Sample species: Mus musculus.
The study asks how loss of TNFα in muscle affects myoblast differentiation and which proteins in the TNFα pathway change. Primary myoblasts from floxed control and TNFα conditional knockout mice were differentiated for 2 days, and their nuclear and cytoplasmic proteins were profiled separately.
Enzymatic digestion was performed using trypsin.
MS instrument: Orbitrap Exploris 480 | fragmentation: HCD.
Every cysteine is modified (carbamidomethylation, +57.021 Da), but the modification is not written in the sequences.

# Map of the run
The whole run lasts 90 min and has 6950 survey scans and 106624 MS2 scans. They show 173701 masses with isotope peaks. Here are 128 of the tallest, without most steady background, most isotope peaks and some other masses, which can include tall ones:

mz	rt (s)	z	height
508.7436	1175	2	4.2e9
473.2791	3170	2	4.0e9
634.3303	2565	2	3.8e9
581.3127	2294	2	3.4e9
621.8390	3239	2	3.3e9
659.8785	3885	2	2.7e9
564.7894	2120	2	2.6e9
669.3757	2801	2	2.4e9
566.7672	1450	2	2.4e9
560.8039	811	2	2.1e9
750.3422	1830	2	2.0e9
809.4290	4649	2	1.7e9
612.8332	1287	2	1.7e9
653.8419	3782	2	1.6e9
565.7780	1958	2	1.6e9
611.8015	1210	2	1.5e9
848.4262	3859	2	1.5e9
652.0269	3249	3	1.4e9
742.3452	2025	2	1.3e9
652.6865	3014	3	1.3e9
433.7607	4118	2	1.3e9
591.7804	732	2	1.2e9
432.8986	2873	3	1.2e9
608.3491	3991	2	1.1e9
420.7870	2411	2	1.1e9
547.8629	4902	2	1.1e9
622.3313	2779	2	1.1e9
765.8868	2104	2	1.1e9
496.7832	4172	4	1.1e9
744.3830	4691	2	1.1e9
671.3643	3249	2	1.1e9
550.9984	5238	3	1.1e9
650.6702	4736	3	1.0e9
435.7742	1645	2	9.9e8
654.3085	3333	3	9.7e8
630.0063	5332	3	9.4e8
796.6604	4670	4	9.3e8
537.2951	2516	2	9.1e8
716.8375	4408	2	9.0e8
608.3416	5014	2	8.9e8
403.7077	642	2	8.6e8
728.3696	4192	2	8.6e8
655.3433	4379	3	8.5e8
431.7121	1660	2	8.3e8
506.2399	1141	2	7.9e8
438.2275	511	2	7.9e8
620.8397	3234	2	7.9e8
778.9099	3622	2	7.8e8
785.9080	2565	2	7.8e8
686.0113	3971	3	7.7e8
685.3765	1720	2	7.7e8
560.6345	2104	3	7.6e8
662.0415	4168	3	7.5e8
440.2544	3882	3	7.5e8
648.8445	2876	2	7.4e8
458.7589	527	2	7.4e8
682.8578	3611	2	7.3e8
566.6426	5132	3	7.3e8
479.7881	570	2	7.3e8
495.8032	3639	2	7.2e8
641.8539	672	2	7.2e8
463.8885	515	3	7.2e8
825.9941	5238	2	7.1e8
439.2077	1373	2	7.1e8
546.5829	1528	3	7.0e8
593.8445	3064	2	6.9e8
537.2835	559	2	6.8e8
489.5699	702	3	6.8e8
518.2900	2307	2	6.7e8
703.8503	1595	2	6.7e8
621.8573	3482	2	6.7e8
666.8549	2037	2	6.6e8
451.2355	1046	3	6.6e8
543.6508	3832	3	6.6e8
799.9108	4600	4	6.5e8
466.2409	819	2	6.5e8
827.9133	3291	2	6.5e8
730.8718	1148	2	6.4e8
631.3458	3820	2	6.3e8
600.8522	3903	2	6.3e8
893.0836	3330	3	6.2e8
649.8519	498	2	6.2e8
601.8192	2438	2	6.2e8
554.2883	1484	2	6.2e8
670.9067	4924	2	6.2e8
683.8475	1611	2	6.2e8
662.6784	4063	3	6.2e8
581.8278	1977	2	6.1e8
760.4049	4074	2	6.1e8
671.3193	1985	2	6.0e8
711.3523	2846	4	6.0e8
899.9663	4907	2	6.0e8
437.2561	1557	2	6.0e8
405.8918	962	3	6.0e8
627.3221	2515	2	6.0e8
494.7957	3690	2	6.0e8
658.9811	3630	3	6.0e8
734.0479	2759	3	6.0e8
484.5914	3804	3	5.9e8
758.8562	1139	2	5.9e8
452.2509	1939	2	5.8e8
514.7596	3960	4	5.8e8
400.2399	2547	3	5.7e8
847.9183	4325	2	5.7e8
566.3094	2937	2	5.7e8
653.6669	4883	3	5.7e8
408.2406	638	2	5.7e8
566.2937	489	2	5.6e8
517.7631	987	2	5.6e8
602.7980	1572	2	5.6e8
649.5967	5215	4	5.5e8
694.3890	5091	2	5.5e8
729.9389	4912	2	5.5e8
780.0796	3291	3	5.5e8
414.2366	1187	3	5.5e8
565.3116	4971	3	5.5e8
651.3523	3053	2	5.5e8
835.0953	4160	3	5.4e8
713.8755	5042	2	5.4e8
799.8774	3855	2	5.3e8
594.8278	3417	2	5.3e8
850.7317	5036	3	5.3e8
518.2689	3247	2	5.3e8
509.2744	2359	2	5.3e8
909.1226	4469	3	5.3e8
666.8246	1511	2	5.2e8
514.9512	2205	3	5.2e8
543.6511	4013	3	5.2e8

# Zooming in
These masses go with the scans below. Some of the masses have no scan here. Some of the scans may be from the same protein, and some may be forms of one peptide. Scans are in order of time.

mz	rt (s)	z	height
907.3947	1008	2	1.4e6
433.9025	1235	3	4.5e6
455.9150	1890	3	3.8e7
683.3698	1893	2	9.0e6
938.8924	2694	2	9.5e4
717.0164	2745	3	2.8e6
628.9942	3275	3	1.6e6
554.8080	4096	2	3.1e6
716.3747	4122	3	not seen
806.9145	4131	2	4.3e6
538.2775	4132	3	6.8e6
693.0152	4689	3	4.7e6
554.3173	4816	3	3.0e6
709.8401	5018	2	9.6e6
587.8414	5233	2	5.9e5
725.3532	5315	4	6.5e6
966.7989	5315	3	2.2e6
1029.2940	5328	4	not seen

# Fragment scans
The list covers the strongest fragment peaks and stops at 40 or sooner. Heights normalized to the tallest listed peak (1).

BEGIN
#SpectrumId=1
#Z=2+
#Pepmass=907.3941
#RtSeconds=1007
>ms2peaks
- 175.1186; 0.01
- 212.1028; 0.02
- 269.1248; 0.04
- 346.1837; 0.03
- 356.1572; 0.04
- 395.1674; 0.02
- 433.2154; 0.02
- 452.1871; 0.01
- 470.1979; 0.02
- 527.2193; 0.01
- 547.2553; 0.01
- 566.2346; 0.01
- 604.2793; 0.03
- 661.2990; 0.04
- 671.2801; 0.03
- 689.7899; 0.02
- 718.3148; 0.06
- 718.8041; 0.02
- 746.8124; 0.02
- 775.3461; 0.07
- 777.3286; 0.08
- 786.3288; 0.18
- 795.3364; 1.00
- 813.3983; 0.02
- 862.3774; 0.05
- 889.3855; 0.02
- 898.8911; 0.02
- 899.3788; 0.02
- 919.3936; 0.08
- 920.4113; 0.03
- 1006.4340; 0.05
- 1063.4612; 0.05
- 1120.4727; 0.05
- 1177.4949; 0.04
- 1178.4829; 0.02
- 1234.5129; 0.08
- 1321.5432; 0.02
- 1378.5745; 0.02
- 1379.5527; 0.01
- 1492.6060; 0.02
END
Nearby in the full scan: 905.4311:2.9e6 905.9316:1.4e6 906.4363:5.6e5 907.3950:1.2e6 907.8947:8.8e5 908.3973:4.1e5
Peaks accounted for: 175.12 y1 +R; 346.18 y4 +GGG; 433.22 y5 +S; 547.26 y7 +GG; 604.28 y8 +G; 661.30 y9 +G; 718.31 y10 +G; 775.35 y11 +G; 862.38 y12 +S; 919.39 y13 +G; 1006.43 y14 +S; 1063.46 y15 +G; 1120.47 y16 +G; 1177.49 y17 +G; 1234.51 y18 +G; 1321.54 y19 +S; 1378.57 y20 +G; 689.79 y20^2+; 1492.61 y22 +GG; 746.81 y22^2+; 795.34 y23^2+ +P; 786.33 y23-H2O^2+; 898.89 parent-NH3^2+; 212.10 internal PGG; 269.12 internal PGGG; 356.16 internal PGGGS
Interpretation: (pyro)-QIPGGGSGGGGSGSGGGGGGSGGGR [confident, 99%]

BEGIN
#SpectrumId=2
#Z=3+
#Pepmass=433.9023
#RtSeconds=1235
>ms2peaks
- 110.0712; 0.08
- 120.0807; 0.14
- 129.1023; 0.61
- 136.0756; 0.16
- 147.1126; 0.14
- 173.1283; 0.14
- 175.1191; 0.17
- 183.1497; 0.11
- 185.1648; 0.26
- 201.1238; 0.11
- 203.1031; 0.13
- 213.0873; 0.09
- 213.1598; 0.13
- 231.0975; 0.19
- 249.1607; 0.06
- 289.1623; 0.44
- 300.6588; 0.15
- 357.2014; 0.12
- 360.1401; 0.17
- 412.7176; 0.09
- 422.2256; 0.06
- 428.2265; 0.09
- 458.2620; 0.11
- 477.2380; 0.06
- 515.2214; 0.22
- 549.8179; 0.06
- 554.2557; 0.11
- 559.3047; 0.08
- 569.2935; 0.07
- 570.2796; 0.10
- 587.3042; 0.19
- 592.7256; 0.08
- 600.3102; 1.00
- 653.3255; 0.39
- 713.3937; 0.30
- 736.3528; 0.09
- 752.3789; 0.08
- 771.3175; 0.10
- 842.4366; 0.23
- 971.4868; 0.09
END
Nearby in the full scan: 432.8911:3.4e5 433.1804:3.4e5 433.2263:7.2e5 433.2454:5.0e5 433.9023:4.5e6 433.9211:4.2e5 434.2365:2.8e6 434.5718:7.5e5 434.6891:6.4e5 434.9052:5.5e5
Peaks accounted for: 175.12 y1 +R; 289.16 y2 +N; 600.31 y5 +LT(-h2o)D; 300.66 y5^2+; 713.39 y6 +L; 357.20 y6^2+; 842.44 y7 +E; 971.49 y8 +E; 458.26 b4; 587.30 b5 +E; 412.72 y7-H2O^2+; 477.24 y8-H2O^2+; 569.29 b5-H2O; 570.28 b5-NH3; 428.23 parent-NH3^3+; 173.13 internal VT-CO; 201.12 internal VT; 203.10 internal TE-CO; 213.09 internal TE-H2O; 231.10 internal TE; 360.14 internal TEE
Interpretation: KVTEELLT(-h2o)DNR [possible, 60%]; else KVTEELLTD(-h2o)NR [unlikely, 30%]
The peaks do not settle the modification site.

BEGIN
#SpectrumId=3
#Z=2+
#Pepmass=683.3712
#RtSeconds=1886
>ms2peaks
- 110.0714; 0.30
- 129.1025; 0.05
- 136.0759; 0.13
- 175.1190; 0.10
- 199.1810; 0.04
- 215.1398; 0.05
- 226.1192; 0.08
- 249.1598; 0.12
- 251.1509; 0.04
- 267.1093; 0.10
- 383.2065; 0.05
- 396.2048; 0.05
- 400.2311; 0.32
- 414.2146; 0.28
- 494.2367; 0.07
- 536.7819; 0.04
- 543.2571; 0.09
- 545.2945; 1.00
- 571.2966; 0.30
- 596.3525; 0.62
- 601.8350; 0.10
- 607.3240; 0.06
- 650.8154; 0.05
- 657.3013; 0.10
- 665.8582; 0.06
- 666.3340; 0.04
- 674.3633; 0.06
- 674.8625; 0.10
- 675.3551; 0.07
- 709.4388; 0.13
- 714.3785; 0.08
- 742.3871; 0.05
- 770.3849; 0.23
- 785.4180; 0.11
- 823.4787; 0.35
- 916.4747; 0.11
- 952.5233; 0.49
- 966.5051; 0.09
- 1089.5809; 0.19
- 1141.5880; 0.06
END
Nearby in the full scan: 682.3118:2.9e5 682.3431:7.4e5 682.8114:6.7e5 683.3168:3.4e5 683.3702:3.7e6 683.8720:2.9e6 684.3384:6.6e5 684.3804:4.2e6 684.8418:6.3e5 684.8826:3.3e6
Peaks accounted for: 175.12 y1 +R; 400.23 y3 +PQ; 596.35 y5 +PV; 709.44 y6 +L; 823.48 y7 +N; 952.52 y8 +E; 1089.58 y9 +H; 545.29 y9^2+; 601.84 y10^2+ +L; 414.21 b3 +YLH; 543.26 b4 +E; 657.30 b5 +N; 770.38 b6 +L; 966.51 b8 +PV; 383.21 y3-NH3; 536.78 y9-NH3^2+; 396.20 b3-H2O; 249.16 a2; 742.39 a6; 674.36 parent-H2O^2+; 226.12 internal PQ; 251.15 internal LH; 267.11 internal HE; 494.24 internal LHEN; 110.07 imm H; 136.08 imm Y
Interpretation: YLHENLPVPQR [confident, 99%]

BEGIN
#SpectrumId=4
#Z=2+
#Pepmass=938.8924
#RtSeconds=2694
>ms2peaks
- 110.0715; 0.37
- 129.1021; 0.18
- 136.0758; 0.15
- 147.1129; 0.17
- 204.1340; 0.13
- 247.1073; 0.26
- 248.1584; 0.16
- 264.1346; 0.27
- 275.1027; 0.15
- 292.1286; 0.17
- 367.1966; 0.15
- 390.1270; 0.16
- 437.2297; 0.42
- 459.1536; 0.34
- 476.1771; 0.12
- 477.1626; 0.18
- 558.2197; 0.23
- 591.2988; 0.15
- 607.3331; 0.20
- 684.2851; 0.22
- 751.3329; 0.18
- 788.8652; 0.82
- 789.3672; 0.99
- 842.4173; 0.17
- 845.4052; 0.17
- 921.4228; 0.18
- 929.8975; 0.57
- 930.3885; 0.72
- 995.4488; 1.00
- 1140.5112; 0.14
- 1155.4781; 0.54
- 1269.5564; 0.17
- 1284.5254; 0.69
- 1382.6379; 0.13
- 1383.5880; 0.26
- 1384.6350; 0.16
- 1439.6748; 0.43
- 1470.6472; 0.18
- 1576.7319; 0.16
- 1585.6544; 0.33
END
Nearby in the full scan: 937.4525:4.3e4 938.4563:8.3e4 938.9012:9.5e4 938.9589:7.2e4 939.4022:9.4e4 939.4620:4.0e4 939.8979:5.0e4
Peaks accounted for: 147.11 y1 +K; 248.16 y2 +T; 591.30 y5 +DEV; 751.33 y6 +C; 995.45 y8 +PF; 1155.48 y9 +C; 1284.53 y10 +E; 1383.59 y11 +V; 1470.65 y12 +S; 1585.65 y13 +D; 292.13 b2 +QY; 129.10 y1-H2O; 275.10 b2-NH3; 390.13 b3-NH3; 476.18 b4-H2O; 477.16 b4-NH3; 264.13 a2; 929.90 parent-H2O^2+; 930.39 parent-NH3^2+; 136.08 imm Y
Interpretation: QYDSVECPFCDEVTK [confident, 99%]
Looks chimeric with: WLHGLESQIQSDDYGK [z=2] - 204.13 y2; 367.20 y3; 437.23 b3; 607.33 b5; 684.29 y6; 1140.51 y10; 1269.56 y11; 1382.64 y12; 1439.67 y13; 1576.73 y14

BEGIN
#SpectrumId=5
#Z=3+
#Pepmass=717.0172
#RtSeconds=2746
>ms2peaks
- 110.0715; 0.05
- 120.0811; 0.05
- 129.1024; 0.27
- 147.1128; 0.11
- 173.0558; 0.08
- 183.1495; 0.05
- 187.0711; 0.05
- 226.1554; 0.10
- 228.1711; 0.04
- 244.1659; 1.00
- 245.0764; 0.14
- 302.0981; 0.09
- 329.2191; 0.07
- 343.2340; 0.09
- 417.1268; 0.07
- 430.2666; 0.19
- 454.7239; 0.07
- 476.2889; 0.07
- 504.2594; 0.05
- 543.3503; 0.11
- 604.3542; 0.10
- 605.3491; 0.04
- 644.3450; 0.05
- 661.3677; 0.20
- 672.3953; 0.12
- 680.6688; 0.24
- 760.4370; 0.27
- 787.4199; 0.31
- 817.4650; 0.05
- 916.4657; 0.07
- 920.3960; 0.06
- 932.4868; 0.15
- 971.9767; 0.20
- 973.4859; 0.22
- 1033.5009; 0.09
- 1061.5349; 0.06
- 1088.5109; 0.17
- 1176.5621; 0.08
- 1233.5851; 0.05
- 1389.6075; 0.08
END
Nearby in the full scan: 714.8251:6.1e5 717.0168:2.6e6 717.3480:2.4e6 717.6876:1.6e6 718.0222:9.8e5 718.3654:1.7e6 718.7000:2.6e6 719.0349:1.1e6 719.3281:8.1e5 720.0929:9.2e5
Peaks accounted for: 147.11 y1 +K; 244.17 y2 +P; 343.23 y3 +V; 430.27 y4 +S; 543.35 y5 +I; 672.40 y6 +E; 787.42 y7 +D; 916.47 y8 +E; 973.49 y9 +G; 1088.51 y10 +D; 1389.61 y13 +GDE; 228.17 b2 +KV; 329.22 b3 +T; 476.29 b4 +F; 604.35 b5 +Q; 661.37 b6 +G; 760.44 b7 +V; 817.47 b8 +G; 932.49 b9 +D; 1061.53 b10 +E; 1176.56 b11 +D; 1233.59 b12 +G; 129.10 y1-H2O; 226.16 y2-H2O; 644.35 b6-NH3; 173.06 internal GD; 187.07 internal GE; 245.08 internal DE; 302.10 internal GDE; 417.13 internal GDED; 120.08 imm F
Interpretation: KVTFQGVGDEDGEDEISVPK [confident, 99%]

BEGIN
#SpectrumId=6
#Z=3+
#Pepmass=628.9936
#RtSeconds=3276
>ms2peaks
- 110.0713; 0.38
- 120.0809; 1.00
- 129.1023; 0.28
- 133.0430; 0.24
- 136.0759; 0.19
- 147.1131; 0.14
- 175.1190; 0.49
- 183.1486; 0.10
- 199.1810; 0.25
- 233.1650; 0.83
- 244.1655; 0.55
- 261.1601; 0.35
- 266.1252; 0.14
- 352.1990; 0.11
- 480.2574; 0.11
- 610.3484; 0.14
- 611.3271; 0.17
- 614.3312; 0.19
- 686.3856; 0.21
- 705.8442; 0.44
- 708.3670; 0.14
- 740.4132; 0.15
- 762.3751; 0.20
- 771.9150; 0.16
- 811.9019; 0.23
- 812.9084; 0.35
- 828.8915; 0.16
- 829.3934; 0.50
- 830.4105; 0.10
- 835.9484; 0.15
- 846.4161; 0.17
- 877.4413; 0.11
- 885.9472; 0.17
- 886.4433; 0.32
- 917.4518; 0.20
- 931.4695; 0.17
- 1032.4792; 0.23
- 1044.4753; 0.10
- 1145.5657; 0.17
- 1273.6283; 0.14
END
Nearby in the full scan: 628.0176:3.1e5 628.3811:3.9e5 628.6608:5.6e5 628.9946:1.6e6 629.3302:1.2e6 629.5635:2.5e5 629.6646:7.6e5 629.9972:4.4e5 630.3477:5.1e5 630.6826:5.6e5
Peaks accounted for: 147.11 y1 +K; 244.17 y2 +P; 686.39 y6; 846.42 y7 +C; 917.45 y8 +A; 1032.48 y9 +D; 1145.57 y10 +I; 1273.63 y11 +Q; 705.84 y12^2+ +H; 812.91 y14^2+ +TI; 886.44 y15^2+ +F; 261.16 b2 +LF; 740.41 b6; 129.10 y1-H2O; 829.39 y7-NH3; 877.44 y15-H2O^2+; 233.17 a2; 266.13 internal HQ; 352.20 internal TIH; 480.26 internal TIHQ; 110.07 imm H; 120.08 imm F; 133.04 imm C(cam)
Interpretation: LFTIHQIDACTNNLPK [confident, 99%]

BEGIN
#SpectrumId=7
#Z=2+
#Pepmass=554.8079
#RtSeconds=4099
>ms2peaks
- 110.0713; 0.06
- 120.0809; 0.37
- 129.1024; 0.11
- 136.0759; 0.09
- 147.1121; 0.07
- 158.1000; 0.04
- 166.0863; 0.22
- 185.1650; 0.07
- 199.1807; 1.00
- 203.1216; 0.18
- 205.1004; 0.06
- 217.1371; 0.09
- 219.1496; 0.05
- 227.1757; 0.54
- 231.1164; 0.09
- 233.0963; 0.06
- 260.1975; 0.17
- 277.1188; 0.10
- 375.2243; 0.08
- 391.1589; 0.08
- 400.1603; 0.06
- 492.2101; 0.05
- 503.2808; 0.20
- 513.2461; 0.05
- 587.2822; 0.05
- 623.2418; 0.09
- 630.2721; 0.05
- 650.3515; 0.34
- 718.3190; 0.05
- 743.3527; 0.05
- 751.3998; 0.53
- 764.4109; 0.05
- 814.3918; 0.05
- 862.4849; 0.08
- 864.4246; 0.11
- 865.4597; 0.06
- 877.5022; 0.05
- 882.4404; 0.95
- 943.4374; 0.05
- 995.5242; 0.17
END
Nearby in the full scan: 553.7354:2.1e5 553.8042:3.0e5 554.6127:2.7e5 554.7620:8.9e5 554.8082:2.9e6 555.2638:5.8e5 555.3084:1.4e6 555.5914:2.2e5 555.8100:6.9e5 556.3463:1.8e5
Peaks accounted for: 147.11 y1 +K; 260.20 y2 +L; 375.22 y3 +D; 503.28 y5 +GA; 650.35 y6 +F; 751.40 y7 +T; 882.44 y8 +M; 995.52 y9 +L; 227.18 b2 +LL; 129.10 y1-H2O; 864.42 y8-H2O; 199.18 a2; 205.10 internal MT-CO; 233.10 internal MT; 391.16 internal FGAD; 120.08 imm F
Interpretation: LLMTFGADLK [confident, 99%]

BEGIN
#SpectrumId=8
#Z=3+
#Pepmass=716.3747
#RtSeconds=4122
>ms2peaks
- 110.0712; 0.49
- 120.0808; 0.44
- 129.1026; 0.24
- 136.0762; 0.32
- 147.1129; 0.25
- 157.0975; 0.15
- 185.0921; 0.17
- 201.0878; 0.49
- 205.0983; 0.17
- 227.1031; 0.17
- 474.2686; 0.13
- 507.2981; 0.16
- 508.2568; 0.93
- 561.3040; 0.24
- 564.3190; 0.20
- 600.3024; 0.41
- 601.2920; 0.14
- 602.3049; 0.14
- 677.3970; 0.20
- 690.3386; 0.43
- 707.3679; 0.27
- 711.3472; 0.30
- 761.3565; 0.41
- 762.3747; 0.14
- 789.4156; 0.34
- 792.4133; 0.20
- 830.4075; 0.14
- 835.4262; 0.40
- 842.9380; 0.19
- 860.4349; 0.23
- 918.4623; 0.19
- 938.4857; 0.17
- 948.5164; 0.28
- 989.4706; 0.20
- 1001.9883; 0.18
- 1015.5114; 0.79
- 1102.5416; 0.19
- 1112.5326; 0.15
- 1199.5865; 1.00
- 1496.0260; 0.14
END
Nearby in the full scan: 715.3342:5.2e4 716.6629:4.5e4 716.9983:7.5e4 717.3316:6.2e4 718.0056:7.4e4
Peaks accounted for: 474.27 y4; 561.30 y5 +S; 690.34 y6 +E; 789.42 y7 +V; 918.46 y8 +E; 1015.51 y9 +P; 508.26 y9^2+; 1102.54 y10 +S; 1199.59 y11 +P; 600.30 y11^2+; 938.49 y19^2+; 201.09 b2 +AE; 835.43 b10; 948.52 b11 +L; 157.10 internal PS-CO; 185.09 internal PS; 227.10 internal PE; 507.30 internal PAGPAL
Interpretation: AEAPAGPALGLPSPEVESGLER [confident, 99%]

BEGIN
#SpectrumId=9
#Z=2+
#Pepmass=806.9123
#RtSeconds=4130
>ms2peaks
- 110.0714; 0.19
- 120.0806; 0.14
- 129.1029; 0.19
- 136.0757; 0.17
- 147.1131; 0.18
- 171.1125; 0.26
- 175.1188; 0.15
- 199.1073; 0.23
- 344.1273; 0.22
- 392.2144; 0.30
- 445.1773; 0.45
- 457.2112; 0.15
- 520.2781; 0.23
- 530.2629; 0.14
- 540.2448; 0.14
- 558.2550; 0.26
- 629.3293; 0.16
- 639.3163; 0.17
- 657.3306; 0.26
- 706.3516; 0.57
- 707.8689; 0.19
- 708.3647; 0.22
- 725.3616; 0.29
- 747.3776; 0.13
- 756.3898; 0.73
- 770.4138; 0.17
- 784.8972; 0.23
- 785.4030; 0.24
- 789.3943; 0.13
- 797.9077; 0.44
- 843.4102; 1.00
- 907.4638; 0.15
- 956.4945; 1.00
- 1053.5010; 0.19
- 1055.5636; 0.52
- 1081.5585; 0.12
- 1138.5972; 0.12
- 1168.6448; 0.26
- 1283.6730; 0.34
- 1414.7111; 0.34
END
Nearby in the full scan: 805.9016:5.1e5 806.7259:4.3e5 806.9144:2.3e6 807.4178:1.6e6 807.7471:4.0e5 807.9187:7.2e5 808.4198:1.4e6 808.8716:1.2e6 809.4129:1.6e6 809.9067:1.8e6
Peaks accounted for: 147.11 y1 +K; 392.21 y4 +SGT; 520.28 y5 +Q; 706.35 y6 +W; 843.41 y7 +H; 956.49 y8 +L; 1055.56 y9 +V; 1168.64 y10 +L; 1283.67 y11 +D; 1414.71 y12 +M; 707.87 y12^2+; 756.39 y13^2+ +P; 199.11 b2 +TP; 445.18 b4 +MD; 558.26 b5 +L; 657.33 b6 +V; 770.41 b7 +L; 907.46 b8 +H; 129.10 y1-H2O; 747.38 y13-H2O^2+; 540.24 b5-H2O; 639.32 b6-H2O; 171.11 a2; 530.26 a5; 629.33 a6; 797.91 parent-H2O^2+; 344.13 internal PMD; 457.21 internal PMDL; 110.07 imm H; 708.36 y12^2+ isotope
Interpretation: TPMDLVLHWQSGTK [confident, 99%]

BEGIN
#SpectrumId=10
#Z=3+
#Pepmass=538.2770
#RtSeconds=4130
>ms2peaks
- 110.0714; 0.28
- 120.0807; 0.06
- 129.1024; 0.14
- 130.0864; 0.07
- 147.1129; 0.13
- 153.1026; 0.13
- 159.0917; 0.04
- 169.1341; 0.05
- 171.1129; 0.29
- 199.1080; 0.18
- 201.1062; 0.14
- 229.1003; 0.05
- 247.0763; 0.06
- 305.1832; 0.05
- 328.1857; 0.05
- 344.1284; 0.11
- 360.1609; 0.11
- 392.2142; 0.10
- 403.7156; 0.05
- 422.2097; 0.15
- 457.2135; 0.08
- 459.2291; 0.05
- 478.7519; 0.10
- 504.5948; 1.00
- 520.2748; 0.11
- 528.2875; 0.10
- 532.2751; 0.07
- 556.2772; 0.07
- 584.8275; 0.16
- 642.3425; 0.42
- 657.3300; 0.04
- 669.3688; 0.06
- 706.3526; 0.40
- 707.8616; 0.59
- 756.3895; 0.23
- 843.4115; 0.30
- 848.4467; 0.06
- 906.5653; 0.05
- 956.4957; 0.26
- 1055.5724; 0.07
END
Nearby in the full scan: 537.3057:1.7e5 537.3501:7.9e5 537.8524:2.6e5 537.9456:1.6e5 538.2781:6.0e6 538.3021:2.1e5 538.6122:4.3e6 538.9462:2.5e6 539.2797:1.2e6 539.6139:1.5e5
The same neutral mass as scan 9, at another charge and at about the same time. The peaks in common include that scan's y4, y5, y6, y7, y8, y9, y12^2+ and y13^2+.
Peaks accounted for: 147.11 y1 +K; 305.18 y3 +GT; 392.21 y4 +S; 520.27 y5 +Q; 706.35 y6 +W; 843.41 y7 +H; 422.21 y7^2+; 956.50 y8 +L; 478.75 y8^2+; 1055.57 y9 +V; 528.29 y9^2+; 584.83 y10^2+ +L; 642.34 y11^2+ +D; 707.86 y12^2+ +M; 756.39 y13^2+ +P; 504.59 y13^3+; 199.11 b2 +TP; 657.33 b6; 129.10 y1-H2O; 130.09 y1-NH3; 171.11 a2; 532.28 parent-H2O^3+; 201.11 internal PM-CO; 229.10 internal PM; 247.08 internal MD; 328.19 internal DLV; 344.13 internal PMD; 360.16 internal MDL; 457.21 internal PMDL; 459.23 internal MDLV; 556.28 internal PMDLV; 669.37 internal PMDLVL; 110.07 imm H; 159.09 imm W
Interpretation: TPMDLVLHWQSGTK [confident, 99%]

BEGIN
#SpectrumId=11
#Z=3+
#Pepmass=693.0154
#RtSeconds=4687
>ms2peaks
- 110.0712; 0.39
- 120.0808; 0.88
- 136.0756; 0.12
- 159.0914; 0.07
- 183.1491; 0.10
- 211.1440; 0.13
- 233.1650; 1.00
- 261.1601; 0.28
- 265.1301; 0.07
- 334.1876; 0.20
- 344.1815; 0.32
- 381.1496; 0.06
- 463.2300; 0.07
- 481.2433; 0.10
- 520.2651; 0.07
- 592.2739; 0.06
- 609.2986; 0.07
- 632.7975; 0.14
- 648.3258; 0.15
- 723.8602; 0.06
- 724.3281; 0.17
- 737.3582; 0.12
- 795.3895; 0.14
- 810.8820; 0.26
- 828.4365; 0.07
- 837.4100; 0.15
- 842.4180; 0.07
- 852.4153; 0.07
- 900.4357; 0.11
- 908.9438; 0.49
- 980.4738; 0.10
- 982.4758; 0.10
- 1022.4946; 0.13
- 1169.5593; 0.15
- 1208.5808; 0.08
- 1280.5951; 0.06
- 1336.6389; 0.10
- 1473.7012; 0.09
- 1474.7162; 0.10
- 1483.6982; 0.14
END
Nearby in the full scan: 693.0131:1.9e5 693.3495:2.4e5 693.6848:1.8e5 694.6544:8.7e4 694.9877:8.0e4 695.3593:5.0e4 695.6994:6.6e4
Peaks accounted for: 632.80 y12^2+; 982.48 y18^2+; 737.36 y7-H2O; 136.08 imm Y
Interpretation: IMQLLDVPPGEESGGYMIK [possible, 60%]

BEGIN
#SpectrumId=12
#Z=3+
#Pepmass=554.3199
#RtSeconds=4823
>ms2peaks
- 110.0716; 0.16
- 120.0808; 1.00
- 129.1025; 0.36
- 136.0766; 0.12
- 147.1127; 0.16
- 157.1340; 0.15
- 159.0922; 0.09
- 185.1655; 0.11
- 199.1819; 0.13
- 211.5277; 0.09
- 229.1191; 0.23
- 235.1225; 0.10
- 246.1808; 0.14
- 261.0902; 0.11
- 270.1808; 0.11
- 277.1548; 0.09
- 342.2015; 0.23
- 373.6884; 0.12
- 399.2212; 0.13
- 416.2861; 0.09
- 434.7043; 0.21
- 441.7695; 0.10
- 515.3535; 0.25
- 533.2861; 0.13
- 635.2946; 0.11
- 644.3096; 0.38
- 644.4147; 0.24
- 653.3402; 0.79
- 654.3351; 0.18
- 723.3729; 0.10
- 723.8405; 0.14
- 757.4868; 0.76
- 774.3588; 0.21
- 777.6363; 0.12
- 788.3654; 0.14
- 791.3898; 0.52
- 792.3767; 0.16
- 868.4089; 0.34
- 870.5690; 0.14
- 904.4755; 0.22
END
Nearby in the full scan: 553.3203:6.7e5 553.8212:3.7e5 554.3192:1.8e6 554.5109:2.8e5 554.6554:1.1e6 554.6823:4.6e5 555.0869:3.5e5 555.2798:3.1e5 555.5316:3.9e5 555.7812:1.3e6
Peaks accounted for: 147.11 y1 +K; 246.18 y2 +V; 416.29 y4 +GI; 515.35 y5 +V; 757.49 y7 +LE; 870.57 y8 +L; 644.31 b5; 791.39 b6 +F; 904.48 b7 +L; 129.10 y1-H2O; 774.36 b6-NH3; 229.12 internal EV; 270.18 internal VGI; 342.20 internal LEV; 399.22 internal LEVG; 120.08 imm F
Interpretation: KNICQFLLEVGIVK [confident, 99%]

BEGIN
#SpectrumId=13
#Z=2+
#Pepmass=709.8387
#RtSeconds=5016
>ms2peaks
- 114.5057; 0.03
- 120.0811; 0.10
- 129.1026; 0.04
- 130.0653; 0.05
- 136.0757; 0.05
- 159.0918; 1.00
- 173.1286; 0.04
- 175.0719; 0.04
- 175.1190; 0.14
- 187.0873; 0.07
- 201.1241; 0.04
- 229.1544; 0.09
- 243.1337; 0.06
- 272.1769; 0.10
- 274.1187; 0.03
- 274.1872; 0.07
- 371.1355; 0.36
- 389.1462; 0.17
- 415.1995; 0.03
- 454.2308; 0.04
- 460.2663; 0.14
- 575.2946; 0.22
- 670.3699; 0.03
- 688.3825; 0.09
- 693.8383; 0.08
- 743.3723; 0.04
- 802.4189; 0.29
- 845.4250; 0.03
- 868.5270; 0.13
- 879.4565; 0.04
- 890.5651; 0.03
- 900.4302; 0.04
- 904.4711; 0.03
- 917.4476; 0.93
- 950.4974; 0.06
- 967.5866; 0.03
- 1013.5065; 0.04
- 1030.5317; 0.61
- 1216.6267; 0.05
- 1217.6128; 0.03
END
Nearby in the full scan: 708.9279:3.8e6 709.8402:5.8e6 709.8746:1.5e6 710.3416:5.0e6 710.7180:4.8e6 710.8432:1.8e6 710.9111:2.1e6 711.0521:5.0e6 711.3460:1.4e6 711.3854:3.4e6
Peaks accounted for: 175.12 y1 +R; 274.19 y2 +V; 460.27 y3 +W; 575.29 y4 +D; 688.38 y5 +I; 802.42 y6 +N; 917.45 y7 +D; 1030.53 y8 +L; 389.15 b3 +DSW; 670.37 y5-H2O; 1013.51 y8-NH3; 371.14 b3-H2O; 175.07 a2; 274.12 internal SW; 415.20 internal WLD; 159.09 imm W
Interpretation: DSWLDNIDWVR [confident, 99%]

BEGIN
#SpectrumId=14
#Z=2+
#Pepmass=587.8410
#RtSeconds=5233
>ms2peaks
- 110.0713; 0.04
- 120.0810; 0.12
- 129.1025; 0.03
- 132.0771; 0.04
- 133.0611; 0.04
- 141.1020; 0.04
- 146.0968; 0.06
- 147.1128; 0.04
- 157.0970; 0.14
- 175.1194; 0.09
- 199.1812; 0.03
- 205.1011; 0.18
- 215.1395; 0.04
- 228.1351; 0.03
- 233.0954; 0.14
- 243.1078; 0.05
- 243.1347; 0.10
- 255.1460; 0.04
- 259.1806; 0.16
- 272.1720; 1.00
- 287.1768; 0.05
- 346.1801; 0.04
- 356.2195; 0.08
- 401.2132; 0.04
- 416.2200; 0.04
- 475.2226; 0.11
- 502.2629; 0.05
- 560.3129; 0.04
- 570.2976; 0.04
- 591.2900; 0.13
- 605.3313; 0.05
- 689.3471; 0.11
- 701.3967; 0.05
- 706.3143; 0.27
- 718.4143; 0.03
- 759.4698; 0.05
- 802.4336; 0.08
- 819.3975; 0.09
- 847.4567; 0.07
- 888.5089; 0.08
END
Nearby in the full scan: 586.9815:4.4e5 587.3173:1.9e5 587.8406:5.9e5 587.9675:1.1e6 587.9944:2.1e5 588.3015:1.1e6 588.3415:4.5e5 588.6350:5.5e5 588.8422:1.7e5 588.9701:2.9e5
Peaks accounted for: 147.11 y1 +K; 759.47 y7; 888.51 y8 +E; 287.18 b2 +(+26)-LF; 416.22 b3 +E; 129.10 y1-H2O; 259.18 a2; 120.08 imm F
Interpretation: (+26)-LFEISDVVVK [possible, 40%]

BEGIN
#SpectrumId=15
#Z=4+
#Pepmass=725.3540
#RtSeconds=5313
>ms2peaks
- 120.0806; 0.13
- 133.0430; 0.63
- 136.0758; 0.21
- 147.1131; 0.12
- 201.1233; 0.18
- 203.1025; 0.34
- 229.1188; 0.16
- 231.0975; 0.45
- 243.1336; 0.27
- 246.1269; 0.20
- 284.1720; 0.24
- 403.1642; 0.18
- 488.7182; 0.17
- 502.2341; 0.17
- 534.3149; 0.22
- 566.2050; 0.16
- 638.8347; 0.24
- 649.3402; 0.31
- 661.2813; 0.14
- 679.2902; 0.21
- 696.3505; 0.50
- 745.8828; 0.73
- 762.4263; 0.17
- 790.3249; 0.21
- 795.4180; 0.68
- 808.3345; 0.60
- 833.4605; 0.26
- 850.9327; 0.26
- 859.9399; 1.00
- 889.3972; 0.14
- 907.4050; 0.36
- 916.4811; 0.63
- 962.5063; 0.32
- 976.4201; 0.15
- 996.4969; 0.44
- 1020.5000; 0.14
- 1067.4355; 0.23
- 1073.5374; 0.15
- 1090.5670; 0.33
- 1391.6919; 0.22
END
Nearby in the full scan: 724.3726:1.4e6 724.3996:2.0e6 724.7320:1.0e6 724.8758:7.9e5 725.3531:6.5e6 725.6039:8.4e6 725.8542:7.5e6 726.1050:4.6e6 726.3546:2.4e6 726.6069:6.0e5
Peaks accounted for: 147.11 y1 +K; 284.17 y2 +H; 534.31 y4 +HI; 649.34 y5 +D; 762.43 y6 +I; 833.46 y7 +A; 962.51 y8 +E; 1090.57 y9 +Q; 638.83 y11^2+ +SV; 1391.69 y12 +D; 696.35 y12^2+; 745.88 y13^2+ +V; 795.42 y14^2+ +V; 859.94 y15^2+ +E; 916.48 y16^2+ +I; 996.50 y17^2+ +C; 231.10 b2 +TE; 566.21 b5 +YGD; 679.29 b6 +L; 808.33 b7 +E; 907.41 b8 +V; 1067.44 b9 +C; 1073.54 y9-NH3; 850.93 y15-H2O^2+; 661.28 b6-H2O; 790.32 b7-H2O; 889.40 b8-H2O; 203.10 a2; 201.12 internal DL-CO; 229.12 internal DL; 243.13 internal LE; 403.16 internal CIE; 502.23 internal LEVC; 133.04 imm C(cam); 136.08 imm Y
Interpretation: TEYGDLEVCIEVVDSVQEAIDHIHK [confident, 99%]

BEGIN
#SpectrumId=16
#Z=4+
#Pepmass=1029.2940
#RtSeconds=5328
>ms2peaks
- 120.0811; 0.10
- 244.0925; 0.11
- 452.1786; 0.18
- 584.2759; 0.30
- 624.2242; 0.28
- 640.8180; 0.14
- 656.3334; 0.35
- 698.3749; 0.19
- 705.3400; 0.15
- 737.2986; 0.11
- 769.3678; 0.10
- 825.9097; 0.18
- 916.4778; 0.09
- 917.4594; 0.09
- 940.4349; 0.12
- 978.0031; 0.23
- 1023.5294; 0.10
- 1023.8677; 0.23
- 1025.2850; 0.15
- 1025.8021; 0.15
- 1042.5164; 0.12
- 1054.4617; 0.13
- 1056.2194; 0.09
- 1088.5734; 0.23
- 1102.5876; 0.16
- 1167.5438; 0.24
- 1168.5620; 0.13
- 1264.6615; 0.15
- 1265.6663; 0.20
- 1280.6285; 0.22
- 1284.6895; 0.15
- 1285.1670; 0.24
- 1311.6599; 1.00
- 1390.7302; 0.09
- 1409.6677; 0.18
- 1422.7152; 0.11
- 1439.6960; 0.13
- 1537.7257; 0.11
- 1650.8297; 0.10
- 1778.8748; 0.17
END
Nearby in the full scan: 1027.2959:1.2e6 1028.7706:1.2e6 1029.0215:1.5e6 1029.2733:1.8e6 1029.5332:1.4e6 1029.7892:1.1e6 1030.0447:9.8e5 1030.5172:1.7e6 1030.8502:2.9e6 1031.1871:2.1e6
Peaks accounted for: 698.37 y6; 916.48 y8 +AF; 1284.69 y22^2+; 978.00 y17-H2O^2+; 120.08 imm F
Interpretation: QANLVHFPPGFQPIPCKPLFFDLALNHVAFPPLEDK [possible, 60%]

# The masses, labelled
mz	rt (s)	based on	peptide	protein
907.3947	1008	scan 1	(pyro)-QIPGGGSGGGGSGSGGGGGGSGGGR	Srp68
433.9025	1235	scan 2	KVTEELLT(-h2o)DNR (site uncertain)	Srp68
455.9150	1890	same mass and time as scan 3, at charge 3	YLHENLPVPQR	Aldh18a1
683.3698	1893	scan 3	YLHENLPVPQR	Aldh18a1
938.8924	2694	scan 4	QYDSVECPFCDEVTK	Cdk9
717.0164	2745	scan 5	KVTFQGVGDEDGEDEISVPK	Cd2bp2
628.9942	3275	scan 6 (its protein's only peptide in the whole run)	LFTIHQIDACTNNLPK	Smurf2 (rests on one peptide)
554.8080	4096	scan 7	LLMTFGADLK	Ankrd1
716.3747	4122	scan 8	AEAPAGPALGLPSPEVESGLER	Ncbp3
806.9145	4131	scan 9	TPMDLVLHWQSGTK	Ankrd1
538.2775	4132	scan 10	TPMDLVLHWQSGTK	Ankrd1
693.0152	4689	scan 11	IMQLLDVPPGEESGGYMIK (uncertain)	Farsb, if the peptide is right
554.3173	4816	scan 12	KNICQFLLEVGIVK	Eif1b
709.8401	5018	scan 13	DSWLDNIDWVR	Cd2bp2
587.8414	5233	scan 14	(+26)-LFEISDVVVK (only a guess)	Farsb, if the peptide is right
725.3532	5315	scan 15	TEYGDLEVCIEVVDSVQEAIDHIHK	Aldh18a1
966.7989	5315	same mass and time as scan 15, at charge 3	TEYGDLEVCIEVVDSVQEAIDHIHK	Aldh18a1
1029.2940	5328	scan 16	QANLVHFPPGFQPIPCKPLFFDLALNHVAFPPLEDK (uncertain)	Srp68, if the peptide is right

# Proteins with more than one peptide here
- Scans 1 and 2: 2 peptides of Signal recognition particle subunit SRP68 (Srp68, Q8BMA6). These scans cover residues 6-30 and 111-121 of its 625 residues. Scan 16 may belong here too.
- Scans 3 and 15: 2 peptides of Delta-1-pyrroline-5-carboxylate synthase (Aldh18a1, Q9Z110). These scans cover residues 666-690 and 782-792 of its 795 residues.
- Scans 5 and 13: 2 peptides of CD2 antigen cytoplasmic tail-binding protein 2 (Cd2bp2, Q9CWK3). These scans cover residues 5-24 and 116-126 of its 342 residues.
- Scans 7, 9 and 10: 2 peptides of Ankyrin repeat domain-containing protein 1 (Ankrd1, Q9CR42). These scans cover residues 270-279 and 287-300 of its 319 residues.